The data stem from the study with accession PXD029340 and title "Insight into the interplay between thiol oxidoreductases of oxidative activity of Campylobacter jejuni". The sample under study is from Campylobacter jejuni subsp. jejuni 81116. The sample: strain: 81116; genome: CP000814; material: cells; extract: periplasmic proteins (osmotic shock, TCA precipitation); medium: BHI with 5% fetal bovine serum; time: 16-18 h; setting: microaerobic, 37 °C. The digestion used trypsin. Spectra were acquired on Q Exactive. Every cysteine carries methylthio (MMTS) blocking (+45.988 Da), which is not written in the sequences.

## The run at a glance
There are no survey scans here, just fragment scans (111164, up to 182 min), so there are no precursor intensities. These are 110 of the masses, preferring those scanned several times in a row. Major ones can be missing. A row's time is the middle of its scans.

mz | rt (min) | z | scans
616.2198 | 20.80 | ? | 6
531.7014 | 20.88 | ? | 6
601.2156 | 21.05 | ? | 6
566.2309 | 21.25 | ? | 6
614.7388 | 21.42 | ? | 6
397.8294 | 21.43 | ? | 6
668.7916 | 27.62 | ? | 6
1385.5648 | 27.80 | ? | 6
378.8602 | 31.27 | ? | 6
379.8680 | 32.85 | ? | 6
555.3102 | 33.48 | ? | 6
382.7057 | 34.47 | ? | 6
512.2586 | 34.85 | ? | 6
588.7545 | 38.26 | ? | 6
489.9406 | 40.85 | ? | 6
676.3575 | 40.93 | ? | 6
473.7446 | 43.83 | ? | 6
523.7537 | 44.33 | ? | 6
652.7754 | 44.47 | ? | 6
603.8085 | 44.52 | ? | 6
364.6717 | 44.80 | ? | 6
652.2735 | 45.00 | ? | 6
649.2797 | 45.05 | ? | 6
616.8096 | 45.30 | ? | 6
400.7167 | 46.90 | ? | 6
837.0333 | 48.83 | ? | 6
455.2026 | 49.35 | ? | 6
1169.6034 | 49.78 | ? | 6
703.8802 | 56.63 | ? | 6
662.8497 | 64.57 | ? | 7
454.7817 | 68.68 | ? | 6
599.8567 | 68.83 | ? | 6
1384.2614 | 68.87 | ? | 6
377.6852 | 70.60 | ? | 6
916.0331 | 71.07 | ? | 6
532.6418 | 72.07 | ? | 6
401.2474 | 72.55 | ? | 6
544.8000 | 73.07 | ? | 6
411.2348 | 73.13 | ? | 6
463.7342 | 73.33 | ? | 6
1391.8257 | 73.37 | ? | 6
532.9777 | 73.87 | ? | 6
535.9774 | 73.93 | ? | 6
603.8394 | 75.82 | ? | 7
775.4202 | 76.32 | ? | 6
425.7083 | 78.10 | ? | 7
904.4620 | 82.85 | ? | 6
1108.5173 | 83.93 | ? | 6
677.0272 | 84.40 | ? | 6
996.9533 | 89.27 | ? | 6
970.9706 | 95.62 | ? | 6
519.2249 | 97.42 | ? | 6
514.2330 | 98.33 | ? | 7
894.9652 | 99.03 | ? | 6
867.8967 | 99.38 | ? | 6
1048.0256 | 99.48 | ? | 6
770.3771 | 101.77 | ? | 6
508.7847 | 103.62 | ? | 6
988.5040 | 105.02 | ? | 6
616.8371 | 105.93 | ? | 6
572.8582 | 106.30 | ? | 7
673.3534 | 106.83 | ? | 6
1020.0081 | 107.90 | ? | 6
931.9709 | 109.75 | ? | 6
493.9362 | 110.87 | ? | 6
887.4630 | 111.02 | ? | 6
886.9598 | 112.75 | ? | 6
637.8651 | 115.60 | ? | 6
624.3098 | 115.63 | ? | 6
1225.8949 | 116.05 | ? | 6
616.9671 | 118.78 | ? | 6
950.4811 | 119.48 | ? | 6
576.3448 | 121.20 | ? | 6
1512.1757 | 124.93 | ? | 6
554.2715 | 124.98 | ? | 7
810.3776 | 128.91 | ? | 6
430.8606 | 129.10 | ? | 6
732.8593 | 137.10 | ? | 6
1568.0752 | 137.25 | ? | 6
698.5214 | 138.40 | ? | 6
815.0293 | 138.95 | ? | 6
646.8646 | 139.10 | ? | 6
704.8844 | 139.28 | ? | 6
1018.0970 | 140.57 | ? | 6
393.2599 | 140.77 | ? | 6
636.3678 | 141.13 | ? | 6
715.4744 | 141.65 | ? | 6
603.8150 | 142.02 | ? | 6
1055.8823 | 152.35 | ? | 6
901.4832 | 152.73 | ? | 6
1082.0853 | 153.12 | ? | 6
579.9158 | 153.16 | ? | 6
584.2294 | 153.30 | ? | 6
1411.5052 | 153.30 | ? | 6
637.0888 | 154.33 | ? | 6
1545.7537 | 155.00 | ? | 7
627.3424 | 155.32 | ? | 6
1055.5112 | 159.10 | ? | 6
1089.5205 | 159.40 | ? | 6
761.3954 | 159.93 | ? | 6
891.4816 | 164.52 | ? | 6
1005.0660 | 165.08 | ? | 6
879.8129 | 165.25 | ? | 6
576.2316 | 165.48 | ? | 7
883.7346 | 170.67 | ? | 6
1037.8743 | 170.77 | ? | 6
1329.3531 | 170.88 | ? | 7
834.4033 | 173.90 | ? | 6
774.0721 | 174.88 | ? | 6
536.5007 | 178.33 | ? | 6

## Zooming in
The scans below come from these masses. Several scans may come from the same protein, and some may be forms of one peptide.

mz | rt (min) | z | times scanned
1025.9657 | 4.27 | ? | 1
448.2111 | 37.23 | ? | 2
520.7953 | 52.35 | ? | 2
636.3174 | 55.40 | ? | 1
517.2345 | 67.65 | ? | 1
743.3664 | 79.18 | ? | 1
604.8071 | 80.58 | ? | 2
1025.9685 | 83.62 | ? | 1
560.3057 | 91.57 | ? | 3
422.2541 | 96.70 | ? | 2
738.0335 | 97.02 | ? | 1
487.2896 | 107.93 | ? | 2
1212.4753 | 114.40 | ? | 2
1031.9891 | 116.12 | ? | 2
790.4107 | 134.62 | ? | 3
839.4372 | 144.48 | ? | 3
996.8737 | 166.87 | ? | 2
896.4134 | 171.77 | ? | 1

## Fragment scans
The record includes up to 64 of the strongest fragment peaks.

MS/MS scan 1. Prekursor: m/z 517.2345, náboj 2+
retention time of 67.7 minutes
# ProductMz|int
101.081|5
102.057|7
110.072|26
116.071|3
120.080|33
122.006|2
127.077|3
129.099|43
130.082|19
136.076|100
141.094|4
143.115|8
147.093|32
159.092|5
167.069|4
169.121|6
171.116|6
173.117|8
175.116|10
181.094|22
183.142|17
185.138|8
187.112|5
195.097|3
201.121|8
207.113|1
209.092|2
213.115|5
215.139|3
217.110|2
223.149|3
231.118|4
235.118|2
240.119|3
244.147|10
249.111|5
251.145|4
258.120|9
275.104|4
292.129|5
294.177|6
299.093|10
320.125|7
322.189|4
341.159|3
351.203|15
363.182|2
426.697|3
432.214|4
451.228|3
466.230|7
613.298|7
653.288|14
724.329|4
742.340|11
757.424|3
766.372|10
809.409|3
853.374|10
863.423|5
Likeliest peptide: YQEFDGFK (confident)
Ions assigned:
  136.08 immonium Y
  120.08 immonium F
  351.20 y3
  742.34 y6
  853.37 y7-17
  466.23 y4
  102.06 immonium E
  613.30 y5
  320.13 FDG internal
  292.13 b2
  724.33 y6-18
  275.10 b2-17
  426.70 y7-18^2

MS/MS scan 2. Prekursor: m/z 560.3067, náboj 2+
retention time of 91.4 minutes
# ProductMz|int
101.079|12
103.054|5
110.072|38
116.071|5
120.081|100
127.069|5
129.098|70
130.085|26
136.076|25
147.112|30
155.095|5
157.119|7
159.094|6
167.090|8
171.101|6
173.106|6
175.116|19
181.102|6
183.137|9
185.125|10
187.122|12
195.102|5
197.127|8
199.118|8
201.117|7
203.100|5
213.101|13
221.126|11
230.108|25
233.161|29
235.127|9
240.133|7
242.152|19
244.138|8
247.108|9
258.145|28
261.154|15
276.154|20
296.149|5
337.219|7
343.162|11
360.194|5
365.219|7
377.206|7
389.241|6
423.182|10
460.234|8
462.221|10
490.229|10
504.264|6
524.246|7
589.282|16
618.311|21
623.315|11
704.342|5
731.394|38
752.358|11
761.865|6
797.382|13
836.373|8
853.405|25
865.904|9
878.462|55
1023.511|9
Likeliest peptide: GAIFLNDIEK (confident)
Ions assigned:
  120.08 immonium F
  878.46 y7
  731.39 y6
  147.11 y1
  258.15 y2-18
  130.09 y1-17
  618.31 y5
  276.15 y2
  242.15 b3
  343.16 LND internal
  490.23 FLND internal
  389.24 y3
  504.26 y4

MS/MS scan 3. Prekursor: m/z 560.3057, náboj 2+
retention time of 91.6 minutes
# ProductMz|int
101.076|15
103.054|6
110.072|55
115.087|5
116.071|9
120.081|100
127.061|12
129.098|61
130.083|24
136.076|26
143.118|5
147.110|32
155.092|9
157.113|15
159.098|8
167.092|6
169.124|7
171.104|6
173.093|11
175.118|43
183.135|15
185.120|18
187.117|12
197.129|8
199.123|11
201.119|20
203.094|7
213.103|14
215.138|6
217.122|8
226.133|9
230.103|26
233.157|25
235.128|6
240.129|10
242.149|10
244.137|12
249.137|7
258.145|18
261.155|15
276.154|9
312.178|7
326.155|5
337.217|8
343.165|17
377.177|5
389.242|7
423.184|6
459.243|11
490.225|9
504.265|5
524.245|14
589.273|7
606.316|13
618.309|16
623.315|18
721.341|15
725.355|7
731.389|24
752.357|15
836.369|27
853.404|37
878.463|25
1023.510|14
Same precursor as scan 2 and at about the same time. Recurring here: scan 2's b3, y1, y2, y3, y4, y5, y6 and y7.
Likeliest peptide: GAIFLNDIEK (confident)
Ions assigned:
  120.08 immonium F
  147.11 y1
  878.46 y7
  731.39 y6
  258.15 y2-18
  618.31 y5
  242.15 b3
  276.15 y2
  490.23 FLND internal
  389.24 y3
  504.27 y4

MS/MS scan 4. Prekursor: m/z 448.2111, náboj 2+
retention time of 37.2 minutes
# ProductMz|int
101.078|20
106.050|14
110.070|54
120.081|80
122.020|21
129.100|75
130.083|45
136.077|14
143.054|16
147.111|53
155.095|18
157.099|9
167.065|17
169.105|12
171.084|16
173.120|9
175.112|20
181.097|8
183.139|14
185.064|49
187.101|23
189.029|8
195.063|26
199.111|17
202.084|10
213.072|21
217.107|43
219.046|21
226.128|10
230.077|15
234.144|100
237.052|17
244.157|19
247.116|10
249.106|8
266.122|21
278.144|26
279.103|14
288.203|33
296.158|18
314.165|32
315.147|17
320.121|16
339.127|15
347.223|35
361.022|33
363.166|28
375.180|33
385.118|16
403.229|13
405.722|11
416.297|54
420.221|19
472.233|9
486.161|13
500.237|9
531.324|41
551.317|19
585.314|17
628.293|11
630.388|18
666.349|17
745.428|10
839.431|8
Likeliest peptide: DNDGFISK (confident)
Ions assigned:
  234.14 y2
  120.08 immonium F
  147.11 y1
  347.22 y3
  551.32 y5
  666.35 y6
  320.12 DGF internal
  230.08 b2
  202.08 a2

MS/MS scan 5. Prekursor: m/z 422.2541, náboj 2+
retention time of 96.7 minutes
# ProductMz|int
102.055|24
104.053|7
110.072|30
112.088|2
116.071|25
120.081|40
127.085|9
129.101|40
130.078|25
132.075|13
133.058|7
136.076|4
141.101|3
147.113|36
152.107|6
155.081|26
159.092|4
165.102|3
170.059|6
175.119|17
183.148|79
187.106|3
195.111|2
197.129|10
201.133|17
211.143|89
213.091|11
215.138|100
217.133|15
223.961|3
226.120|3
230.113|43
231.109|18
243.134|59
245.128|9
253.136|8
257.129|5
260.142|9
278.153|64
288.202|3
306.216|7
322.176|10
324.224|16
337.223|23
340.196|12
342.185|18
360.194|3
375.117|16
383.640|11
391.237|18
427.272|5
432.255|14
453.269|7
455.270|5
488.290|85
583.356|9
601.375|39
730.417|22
Likeliest peptide: LELPLMK (confident)
Ions assigned:
  215.14 a2
  488.29 y4
  278.15 y2
  243.13 b2
  129.10 y1-18
  601.38 y5
  147.11 y1
  102.06 immonium E
  730.42 y6
  342.19 PLM internal
  391.24 y3
  260.14 y2-18
  104.05 immonium M
  453.27 b4
  455.27 LPLM internal

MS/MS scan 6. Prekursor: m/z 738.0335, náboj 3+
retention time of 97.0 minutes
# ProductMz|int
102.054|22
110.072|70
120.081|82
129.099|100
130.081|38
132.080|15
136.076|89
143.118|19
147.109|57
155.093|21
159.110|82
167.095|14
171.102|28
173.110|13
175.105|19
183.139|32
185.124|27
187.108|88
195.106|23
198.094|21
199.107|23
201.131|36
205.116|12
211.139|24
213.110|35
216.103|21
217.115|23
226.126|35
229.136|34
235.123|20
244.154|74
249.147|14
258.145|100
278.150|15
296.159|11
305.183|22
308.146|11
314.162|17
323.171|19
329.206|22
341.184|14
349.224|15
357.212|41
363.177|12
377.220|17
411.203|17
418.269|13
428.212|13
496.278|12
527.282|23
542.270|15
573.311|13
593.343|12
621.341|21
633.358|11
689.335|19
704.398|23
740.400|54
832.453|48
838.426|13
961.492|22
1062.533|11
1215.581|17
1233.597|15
Likeliest peptide: SVAVIYGSAMGNTEGAANTIASK (confident)
Ions assigned:
  258.15 b3
  136.08 immonium Y
  187.11 b2
  159.11 a2
  832.45 y9
  357.21 b4
  217.12 y2-17
  704.40 y7
  961.49 y10
  305.18 y3
  102.05 immonium E
  1215.58 y13-18
  1233.60 y13
  418.27 y4
  633.36 b6
  1062.53 y11

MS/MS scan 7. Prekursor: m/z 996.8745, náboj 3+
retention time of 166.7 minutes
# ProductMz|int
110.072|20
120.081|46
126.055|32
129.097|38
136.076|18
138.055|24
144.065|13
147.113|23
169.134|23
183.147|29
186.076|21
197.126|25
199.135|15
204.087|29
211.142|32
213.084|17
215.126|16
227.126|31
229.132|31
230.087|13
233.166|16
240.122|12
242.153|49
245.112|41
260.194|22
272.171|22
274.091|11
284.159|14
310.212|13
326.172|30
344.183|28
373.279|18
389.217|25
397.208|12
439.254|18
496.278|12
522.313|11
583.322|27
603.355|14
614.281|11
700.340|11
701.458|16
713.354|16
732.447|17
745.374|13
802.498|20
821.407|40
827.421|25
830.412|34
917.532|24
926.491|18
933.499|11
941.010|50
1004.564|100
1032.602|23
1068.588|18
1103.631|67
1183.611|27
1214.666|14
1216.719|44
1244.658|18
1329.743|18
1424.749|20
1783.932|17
Likeliest peptide: GAIFLNDIEKLDDNTLLVSDTGTGLILK (fairly confident)
Ions assigned:
  1004.56 y10
  1103.63 y11
  242.15 b3
  120.08 immonium F
  1216.72 y12
  821.41 b15-18^2
  830.41 b15^2
  389.22 b4
  827.42 b8-17
  917.53 y9
  147.11 y1
  260.19 y2
  802.50 y8
  373.28 y3
  701.46 y7
  713.35 b7-18
  1214.67 b11

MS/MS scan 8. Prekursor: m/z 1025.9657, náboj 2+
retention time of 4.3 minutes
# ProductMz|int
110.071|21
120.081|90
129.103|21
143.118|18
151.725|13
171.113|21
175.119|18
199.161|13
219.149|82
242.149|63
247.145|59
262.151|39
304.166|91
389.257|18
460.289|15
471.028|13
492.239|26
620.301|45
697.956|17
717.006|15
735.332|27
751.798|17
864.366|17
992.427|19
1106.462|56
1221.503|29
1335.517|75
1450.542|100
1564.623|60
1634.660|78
Likeliest peptide: FVGLALDNDNQEDQTESR (confident)
Ions assigned:
  1450.54 y12
  304.17 b3
  120.08 immonium F
  219.15 a2
  1634.66 y14
  1335.52 y11
  242.15 GLA internal
  247.15 b2
  1106.46 y9
  620.30 y5
  262.15 y2
  1221.50 y10
  735.33 y6
  492.24 y4
  171.11 GL internal
  992.43 y8
  175.12 y1
  143.12 GL-28 internal
  864.37 y7

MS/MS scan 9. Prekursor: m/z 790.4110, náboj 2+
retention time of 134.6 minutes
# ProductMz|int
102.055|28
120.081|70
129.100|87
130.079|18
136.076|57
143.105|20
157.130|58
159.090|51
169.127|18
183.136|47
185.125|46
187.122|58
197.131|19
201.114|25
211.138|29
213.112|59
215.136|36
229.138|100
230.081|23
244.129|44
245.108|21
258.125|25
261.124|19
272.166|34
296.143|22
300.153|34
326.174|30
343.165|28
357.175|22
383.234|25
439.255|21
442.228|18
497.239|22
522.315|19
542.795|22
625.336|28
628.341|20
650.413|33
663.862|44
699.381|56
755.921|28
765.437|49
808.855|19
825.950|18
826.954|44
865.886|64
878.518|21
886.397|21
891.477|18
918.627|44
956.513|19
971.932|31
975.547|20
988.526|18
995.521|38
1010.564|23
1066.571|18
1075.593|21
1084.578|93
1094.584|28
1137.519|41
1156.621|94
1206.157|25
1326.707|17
Likeliest peptide: IDAWVEQIKPYFA (fairly confident)
Ions assigned:
  120.08 immonium F
  136.08 immonium Y
  159.09 immonium W
  995.52 y8
  300.15 b3
  625.34 y5
  102.06 immonium E
  1094.58 y9
  497.24 y4
  1066.57 b9-17

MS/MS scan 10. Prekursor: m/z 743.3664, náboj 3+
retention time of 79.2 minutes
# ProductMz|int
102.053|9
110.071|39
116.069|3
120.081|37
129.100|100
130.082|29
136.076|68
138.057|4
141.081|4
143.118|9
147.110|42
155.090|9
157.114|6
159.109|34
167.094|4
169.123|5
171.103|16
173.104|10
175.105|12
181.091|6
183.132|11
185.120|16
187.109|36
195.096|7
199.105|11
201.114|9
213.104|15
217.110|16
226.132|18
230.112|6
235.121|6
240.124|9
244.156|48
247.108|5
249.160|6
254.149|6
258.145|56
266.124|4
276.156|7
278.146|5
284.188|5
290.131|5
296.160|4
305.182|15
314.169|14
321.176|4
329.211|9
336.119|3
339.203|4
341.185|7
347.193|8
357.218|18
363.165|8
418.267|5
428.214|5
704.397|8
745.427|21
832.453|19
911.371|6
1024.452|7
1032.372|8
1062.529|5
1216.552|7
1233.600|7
Relative to scan 6, this peptide measures about 16.00 Da heavier. Shared peaks include scan 6's b3, b4, y3, y4, y7, y9, y11 and y13.
Likeliest peptide: SVAVIYGSAM(ox)GNTEGAANTIASK (fairly confident)
Ions assigned:
  136.08 immonium Y
  258.15 b3
  187.11 b2
  832.45 y9
  357.22 b4
  305.18 y3
  704.40 y7
  1233.60 y13
  1062.53 y11
  418.27 y4
  339.20 b4-18

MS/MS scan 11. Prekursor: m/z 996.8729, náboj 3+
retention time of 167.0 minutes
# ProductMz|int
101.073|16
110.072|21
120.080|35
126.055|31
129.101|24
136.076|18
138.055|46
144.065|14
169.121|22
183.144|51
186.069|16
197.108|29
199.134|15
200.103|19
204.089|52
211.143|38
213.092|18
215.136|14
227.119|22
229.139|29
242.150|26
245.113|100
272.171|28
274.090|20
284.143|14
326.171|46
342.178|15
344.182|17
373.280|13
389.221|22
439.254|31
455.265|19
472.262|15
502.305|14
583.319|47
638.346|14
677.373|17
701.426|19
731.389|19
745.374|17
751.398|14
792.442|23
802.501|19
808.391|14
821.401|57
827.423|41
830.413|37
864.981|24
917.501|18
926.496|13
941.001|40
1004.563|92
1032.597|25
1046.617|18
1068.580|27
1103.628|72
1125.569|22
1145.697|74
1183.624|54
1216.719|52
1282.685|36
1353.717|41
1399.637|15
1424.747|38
The same precursor as scan 7 and at about the same time. Recurring here: that scan's b3, b4, b15^2, y3, y8, y10, y11 and y12.
Likeliest peptide: GAIFLNDIEKLDDNTLLVSDTGTGLILK (fairly confident)
Ions assigned:
  1004.56 y10
  1103.63 y11
  821.40 b15-18^2
  1216.72 y12
  827.42 b8-17
  830.41 b15^2
  120.08 immonium F
  242.15 b3
  129.10 y1-18
  389.22 b4
  802.50 y8
  101.07 a2
  502.31 b5
  373.28 y3

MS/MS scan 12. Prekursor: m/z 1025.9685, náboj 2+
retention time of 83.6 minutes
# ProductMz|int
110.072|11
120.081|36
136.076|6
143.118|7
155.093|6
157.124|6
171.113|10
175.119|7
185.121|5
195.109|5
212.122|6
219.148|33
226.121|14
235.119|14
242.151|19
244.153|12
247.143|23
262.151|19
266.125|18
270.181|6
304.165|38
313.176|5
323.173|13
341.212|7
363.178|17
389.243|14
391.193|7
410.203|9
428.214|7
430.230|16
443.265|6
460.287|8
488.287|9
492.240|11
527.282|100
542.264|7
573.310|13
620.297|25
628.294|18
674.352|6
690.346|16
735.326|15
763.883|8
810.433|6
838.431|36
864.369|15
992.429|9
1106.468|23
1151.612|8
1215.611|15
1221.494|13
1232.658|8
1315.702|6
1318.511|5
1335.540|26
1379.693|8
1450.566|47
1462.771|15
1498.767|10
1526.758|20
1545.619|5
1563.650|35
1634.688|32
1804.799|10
Same precursor as scan 8, but 79 min later. The peaks in common include scan 8's y6, y7, y8, y9, y10, y11, y12 and y14.
Likeliest peptide: FVGLALDNDNQEDQTESR (confident)
Ions assigned:
  1450.57 y12
  304.17 b3
  120.08 immonium F
  1563.65 y13
  219.15 a2
  1634.69 y14
  1335.54 y11
  620.30 y5
  1106.47 y9
  247.14 b2
  242.15 GLA internal
  262.15 y2
  864.37 y7
  735.33 y6
  1221.49 y10
  492.24 y4
  171.11 GL internal
  1804.80 y16
  992.43 y8
  488.29 b5
  143.12 GL-28 internal
  175.12 y1
  391.19 y3
  270.18 VGL internal
  1318.51 y11-17

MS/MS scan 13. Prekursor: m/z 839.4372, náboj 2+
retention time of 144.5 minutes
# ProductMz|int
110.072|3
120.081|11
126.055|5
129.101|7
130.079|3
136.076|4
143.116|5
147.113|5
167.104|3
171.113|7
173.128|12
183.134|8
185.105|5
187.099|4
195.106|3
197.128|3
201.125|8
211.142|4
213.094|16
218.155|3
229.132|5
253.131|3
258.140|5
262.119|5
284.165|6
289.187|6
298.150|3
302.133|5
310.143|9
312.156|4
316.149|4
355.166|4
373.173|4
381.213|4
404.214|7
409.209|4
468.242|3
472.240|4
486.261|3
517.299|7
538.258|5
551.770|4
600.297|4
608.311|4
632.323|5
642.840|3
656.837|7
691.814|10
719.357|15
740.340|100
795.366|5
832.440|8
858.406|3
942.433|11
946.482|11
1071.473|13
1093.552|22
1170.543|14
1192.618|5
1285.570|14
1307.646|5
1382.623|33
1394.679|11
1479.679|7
Likeliest peptide: LGISDVFNISDIDAAK (confident)
Ions assigned:
  1093.55 y10
  719.36 y7
  120.08 immonium F
  1394.68 y13
  946.48 y9
  201.13 y2-17
  832.44 y8
  171.11 b2
  404.21 y4
  129.10 y1-18
  517.30 y5
  289.19 y3
  1307.65 y12
  632.32 y6
  143.12 a2
  1192.62 y11
  147.11 y1
  302.13 SDV internal
  373.17 GISD internal
  316.15 ISD internal
  468.24 b5-18
  486.26 b5

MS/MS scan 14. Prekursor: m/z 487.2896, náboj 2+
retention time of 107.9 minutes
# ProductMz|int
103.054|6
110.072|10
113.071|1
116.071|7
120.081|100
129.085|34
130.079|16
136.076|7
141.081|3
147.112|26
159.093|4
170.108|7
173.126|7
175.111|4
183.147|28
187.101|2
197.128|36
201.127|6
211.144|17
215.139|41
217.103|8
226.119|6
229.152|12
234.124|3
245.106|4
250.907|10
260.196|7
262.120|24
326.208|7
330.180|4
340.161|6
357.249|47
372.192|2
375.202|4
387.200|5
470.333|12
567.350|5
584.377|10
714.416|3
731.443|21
Likeliest peptide: EIFNLPIK (confident)
Ions assigned:
  120.08 immonium F
  357.25 y3
  215.14 a2
  183.15 LP-28 internal
  147.11 y1
  262.12 FN internal
  731.44 y6
  211.14 LP internal
  470.33 y4
  584.38 y5
  260.20 y2
  567.35 y5-17
  375.20 IFN internal
  714.42 y6-17
  234.12 FN-28 internal
  372.19 b3-18

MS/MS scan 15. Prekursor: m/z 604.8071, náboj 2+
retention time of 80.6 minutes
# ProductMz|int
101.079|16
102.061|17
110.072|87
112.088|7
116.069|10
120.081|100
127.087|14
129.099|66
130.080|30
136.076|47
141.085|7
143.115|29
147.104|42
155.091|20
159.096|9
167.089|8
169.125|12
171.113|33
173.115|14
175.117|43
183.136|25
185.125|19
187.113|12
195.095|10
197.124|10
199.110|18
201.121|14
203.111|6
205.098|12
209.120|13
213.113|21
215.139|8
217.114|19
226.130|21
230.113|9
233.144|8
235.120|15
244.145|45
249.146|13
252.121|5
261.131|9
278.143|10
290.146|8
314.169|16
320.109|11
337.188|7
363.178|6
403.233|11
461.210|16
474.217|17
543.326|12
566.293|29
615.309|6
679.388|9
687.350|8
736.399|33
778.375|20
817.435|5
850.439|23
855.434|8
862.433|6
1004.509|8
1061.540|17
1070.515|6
Likeliest peptide: FGGPNGLYLDR (confident)
Ions assigned:
  120.08 immonium F
  136.08 immonium Y
  175.12 y1
  736.40 y6
  566.29 y4
  850.44 y7
  1061.54 y10
  205.10 b2
  403.23 y3
  679.39 y5
  1004.51 y9
  290.15 y2
  112.09 immonium R-17

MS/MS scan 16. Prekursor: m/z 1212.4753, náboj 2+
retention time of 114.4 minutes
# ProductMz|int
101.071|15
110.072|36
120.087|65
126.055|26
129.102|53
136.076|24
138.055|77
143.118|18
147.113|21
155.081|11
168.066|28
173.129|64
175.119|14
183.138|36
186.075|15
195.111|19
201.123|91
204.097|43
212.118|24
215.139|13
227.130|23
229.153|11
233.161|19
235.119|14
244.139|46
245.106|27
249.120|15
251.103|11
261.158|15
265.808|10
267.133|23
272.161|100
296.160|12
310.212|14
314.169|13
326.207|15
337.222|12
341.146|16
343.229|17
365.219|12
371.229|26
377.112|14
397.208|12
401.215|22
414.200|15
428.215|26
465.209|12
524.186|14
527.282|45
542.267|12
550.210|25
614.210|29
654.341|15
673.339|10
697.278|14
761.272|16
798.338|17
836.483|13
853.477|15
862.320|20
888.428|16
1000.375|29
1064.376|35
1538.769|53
Likeliest peptide: TVAVFGM(ox)GDSESYSDTFCGGM(ox)GK (fairly confident)
Ions assigned:
  272.16 b3
  201.12 b2
  173.13 a2
  129.10 y1-18
  1064.38 y10
  614.21 y6
  371.23 b4
  550.21 y6-64
  136.08 immonium Y
  401.22 y5-64
  147.11 y1
  862.32 y8
  761.27 y7
  377.11 GM(ox)GD internal
  697.28 y7-64
  465.21 y5

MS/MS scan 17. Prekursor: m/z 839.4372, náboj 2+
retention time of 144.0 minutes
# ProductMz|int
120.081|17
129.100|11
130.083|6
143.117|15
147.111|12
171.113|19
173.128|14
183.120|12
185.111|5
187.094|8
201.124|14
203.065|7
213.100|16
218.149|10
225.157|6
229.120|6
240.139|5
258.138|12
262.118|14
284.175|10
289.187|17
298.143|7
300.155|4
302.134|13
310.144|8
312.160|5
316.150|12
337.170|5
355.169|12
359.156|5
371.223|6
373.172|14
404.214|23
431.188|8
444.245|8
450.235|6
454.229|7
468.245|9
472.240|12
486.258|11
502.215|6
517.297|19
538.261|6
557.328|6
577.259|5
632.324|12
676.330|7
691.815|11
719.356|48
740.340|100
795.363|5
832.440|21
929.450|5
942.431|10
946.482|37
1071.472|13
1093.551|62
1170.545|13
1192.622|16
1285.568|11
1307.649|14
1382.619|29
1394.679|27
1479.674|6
The same precursor as scan 13. Shared peaks include scan 13's y6, y7, y8, y9, y10, y11, y12 and y13.
Likeliest peptide: LGISDVFNISDIDAAK (confident)
Ions assigned:
  1093.55 y10
  719.36 y7
  946.48 y9
  1394.68 y13
  404.21 y4
  832.44 y8
  171.11 b2
  517.30 y5
  120.08 immonium F
  289.19 y3
  1192.62 y11
  143.12 a2
  1307.65 y12
  262.12 FN internal
  201.12 y2-17
  373.17 GISD internal
  302.13 SDV internal
  632.32 y6
  147.11 y1
  316.15 ISD internal
  486.26 b5
  218.15 y2
  468.25 b5-18
  203.07 SD internal
  229.12 DI internal
  929.45 y9-17
  300.16 IDA internal

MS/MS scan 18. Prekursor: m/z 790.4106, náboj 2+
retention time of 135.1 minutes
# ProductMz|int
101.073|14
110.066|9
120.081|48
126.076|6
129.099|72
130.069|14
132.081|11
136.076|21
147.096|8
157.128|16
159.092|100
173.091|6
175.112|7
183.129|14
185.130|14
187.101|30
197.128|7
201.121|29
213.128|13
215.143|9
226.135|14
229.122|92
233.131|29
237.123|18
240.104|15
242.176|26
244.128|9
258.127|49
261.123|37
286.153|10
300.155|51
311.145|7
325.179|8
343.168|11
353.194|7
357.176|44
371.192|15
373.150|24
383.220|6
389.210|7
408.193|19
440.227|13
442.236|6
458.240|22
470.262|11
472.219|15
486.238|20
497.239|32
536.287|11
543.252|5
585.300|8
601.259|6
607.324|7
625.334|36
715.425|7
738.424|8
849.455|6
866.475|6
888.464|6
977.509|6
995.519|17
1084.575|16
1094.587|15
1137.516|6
Same precursor as scan 9. Recurring here: that scan's b3, y4, y5, y8 and y9.
Likeliest peptide: IDAWVEQIKPYFA (confident)
Ions assigned:
  159.09 immonium W
  300.16 b3
  120.08 immonium F
  357.18 VEQ internal
  261.12 PY internal
  625.33 y5
  497.24 y4
  201.12 a2
  373.15 DAW internal
  458.24 a4
  136.08 immonium Y
  486.24 b4
  408.19 PYF internal
  237.12 y2
  995.52 y8
  1094.59 y9
  472.22 DAWV internal
  371.19 EQI internal
  470.26 VEQI internal
  536.29 KPYF internal
  286.15 WV internal
  585.30 b5
  738.42 y6
  977.51 y8-18
  866.48 y7
  849.46 y7-17
  543.25 WVEQ internal

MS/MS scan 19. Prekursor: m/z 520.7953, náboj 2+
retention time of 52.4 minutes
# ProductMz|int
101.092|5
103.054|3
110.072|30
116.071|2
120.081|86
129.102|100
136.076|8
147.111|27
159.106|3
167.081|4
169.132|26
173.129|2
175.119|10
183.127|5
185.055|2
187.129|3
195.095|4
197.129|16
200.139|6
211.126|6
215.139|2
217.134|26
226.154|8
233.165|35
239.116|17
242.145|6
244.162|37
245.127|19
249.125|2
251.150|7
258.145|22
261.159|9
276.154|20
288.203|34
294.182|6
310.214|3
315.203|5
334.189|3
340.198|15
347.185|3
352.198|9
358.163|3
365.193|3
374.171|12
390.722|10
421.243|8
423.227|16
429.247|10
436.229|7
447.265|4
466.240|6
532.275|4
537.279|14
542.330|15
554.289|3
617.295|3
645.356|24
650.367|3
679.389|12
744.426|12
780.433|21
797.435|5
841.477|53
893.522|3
Likeliest peptide: FLTHLNAPK (confident)
Ions assigned:
  129.10 y1-18
  120.08 immonium F
  244.16 y2
  233.17 a2
  110.07 immonium H
  147.11 y1
  780.43 y7
  340.20 y6^2
  542.33 y5
  679.39 y6
  390.72 y7^2
  429.25 y4
  352.20 LTH internal
  261.16 b2
  226.15 y2-18
  436.23 HLNA internal
  466.24 THLN internal
  315.20 y3
  797.44 b7
  447.27 y8^2
  365.19 HLN internal
  893.52 y8
  334.19 LTH-18 internal

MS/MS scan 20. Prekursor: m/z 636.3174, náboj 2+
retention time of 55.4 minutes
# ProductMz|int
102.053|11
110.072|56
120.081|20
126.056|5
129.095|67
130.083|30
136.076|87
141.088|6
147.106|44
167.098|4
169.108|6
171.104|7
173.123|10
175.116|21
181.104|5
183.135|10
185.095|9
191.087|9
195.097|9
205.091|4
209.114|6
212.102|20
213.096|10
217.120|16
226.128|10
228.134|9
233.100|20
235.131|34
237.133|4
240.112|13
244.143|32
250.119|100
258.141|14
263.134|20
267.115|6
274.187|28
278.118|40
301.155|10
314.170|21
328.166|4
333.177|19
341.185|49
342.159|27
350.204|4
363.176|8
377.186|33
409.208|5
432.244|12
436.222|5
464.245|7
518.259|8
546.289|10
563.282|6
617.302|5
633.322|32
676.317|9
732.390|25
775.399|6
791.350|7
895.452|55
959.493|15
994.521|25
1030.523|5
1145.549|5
Likeliest peptide: NYVYVSNVGEK (confident)
Ions assigned:
  250.12 a2
  136.08 immonium Y
  895.45 y8
  377.19 b3
  633.32 y6
  994.52 y9
  732.39 y7
  333.18 y3
  432.24 y4
  546.29 y5

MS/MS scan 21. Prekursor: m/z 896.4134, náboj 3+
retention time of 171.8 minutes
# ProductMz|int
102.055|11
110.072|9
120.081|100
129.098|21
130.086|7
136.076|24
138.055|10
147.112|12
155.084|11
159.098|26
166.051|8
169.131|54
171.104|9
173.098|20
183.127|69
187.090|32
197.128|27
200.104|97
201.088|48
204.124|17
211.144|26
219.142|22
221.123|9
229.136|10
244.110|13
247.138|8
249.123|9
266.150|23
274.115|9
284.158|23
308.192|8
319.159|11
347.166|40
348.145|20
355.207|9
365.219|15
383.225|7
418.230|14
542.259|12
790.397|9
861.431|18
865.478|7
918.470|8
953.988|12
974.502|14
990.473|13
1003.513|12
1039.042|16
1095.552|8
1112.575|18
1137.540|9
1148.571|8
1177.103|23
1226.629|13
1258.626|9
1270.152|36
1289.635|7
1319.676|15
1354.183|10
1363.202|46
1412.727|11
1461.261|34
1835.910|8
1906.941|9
Likeliest peptide: DAGANLVGEVSTDGYTFEASDAVVDGK (fairly confident)
Ions assigned:
  120.08 immonium F
  136.08 immonium Y
  861.43 y9
  418.23 y4
  990.47 y10
  147.11 y1
  542.26 b6
  319.16 y3
  102.06 immonium E
  1137.54 y11
  790.40 y8
  130.09 y1-17

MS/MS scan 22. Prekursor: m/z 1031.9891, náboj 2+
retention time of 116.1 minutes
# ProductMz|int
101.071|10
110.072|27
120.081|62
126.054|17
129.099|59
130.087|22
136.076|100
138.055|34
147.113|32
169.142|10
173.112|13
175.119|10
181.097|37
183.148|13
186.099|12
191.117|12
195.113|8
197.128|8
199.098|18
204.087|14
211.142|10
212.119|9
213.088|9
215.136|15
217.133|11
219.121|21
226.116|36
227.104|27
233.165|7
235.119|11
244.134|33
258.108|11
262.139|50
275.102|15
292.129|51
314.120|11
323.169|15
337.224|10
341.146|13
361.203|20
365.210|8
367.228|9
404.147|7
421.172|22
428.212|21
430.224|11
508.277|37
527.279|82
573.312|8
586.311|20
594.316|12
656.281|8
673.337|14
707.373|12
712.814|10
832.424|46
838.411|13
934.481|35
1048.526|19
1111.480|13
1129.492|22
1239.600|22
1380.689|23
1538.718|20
Likeliest peptide: YQEFDGFKNPESIFVDK (confident)
Ions assigned:
  136.08 immonium Y
  120.08 immonium F
  292.13 b2
  262.14 y2
  508.28 y4
  934.48 y8
  147.11 y1
  421.17 b3
  130.09 y1-17
  1129.49 b9
  361.20 y3
  1048.53 y9
  275.10 b2-17
  341.15 NPE internal
  1111.48 b9-18
  712.81 b12-18^2
  101.07 immonium Q
  404.15 b3-17

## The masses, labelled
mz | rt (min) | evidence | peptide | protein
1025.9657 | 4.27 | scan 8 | FVGLALDNDNQEDQTESR | fldA
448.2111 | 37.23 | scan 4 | DNDGFISK | ATP-binding protein (A0A5T0GT69)
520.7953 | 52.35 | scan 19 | FLTHLNAPK | ATP-binding protein (A0A5T0GT69)
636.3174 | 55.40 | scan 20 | NYVYVSNVGEK | ATP-binding protein (A0A5T0GT69)
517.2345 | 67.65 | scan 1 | YQEFDGFK | ATP-binding protein (A0A5T0GT69)
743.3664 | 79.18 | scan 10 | SVAVIYGSAM(ox)GNTEGAANTIASK | fldA
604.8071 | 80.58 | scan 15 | FGGPNGLYLDR | ATP-binding protein (A0A5T0GT69)
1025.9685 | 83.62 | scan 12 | FVGLALDNDNQEDQTESR | fldA
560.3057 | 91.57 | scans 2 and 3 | GAIFLNDIEK | ATP-binding protein (A0A5T0GT69)
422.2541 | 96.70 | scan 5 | LELPLMK | ATP-binding protein (A0A5T0GT69)
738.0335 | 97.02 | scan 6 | SVAVIYGSAMGNTEGAANTIASK | fldA
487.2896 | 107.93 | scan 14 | EIFNLPIK | ATP-binding protein (A0A5T0GT69)
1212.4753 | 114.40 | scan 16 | TVAVFGM(ox)GDSESYSDTFCGGM(ox)GK | fldA
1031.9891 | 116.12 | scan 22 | YQEFDGFKNPESIFVDK | ATP-binding protein (A0A5T0GT69)
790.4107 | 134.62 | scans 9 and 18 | IDAWVEQIKPYFA | fldA
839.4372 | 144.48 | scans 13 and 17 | LGISDVFNISDIDAAK | fldA
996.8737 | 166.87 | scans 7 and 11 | GAIFLNDIEKLDDNTLLVSDTGTGLILK | ATP-binding protein (A0A5T0GT69)
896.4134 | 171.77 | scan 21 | DAGANLVGEVSTDGYTFEASDAVVDGK | fldA

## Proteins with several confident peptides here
- Scans 1, 2, 3, 4, 5, 7, 11, 14, 15, 19, 20 and 22: 10 peptides of ATP-binding protein (BLL34_00270, A0A5T0GT69). These scans cover residues 22-49, 56-63, 75-83, 110-145, 164-174 and 248-254 of its 283 residues.
- Scans 6, 8, 9, 10, 12, 13, 16, 17, 18 and 21: 6 peptides of Flavodoxin (fldA, Q0P8M7). These scans cover residues 2-40, 77-99 and 106-163 of its 163 residues.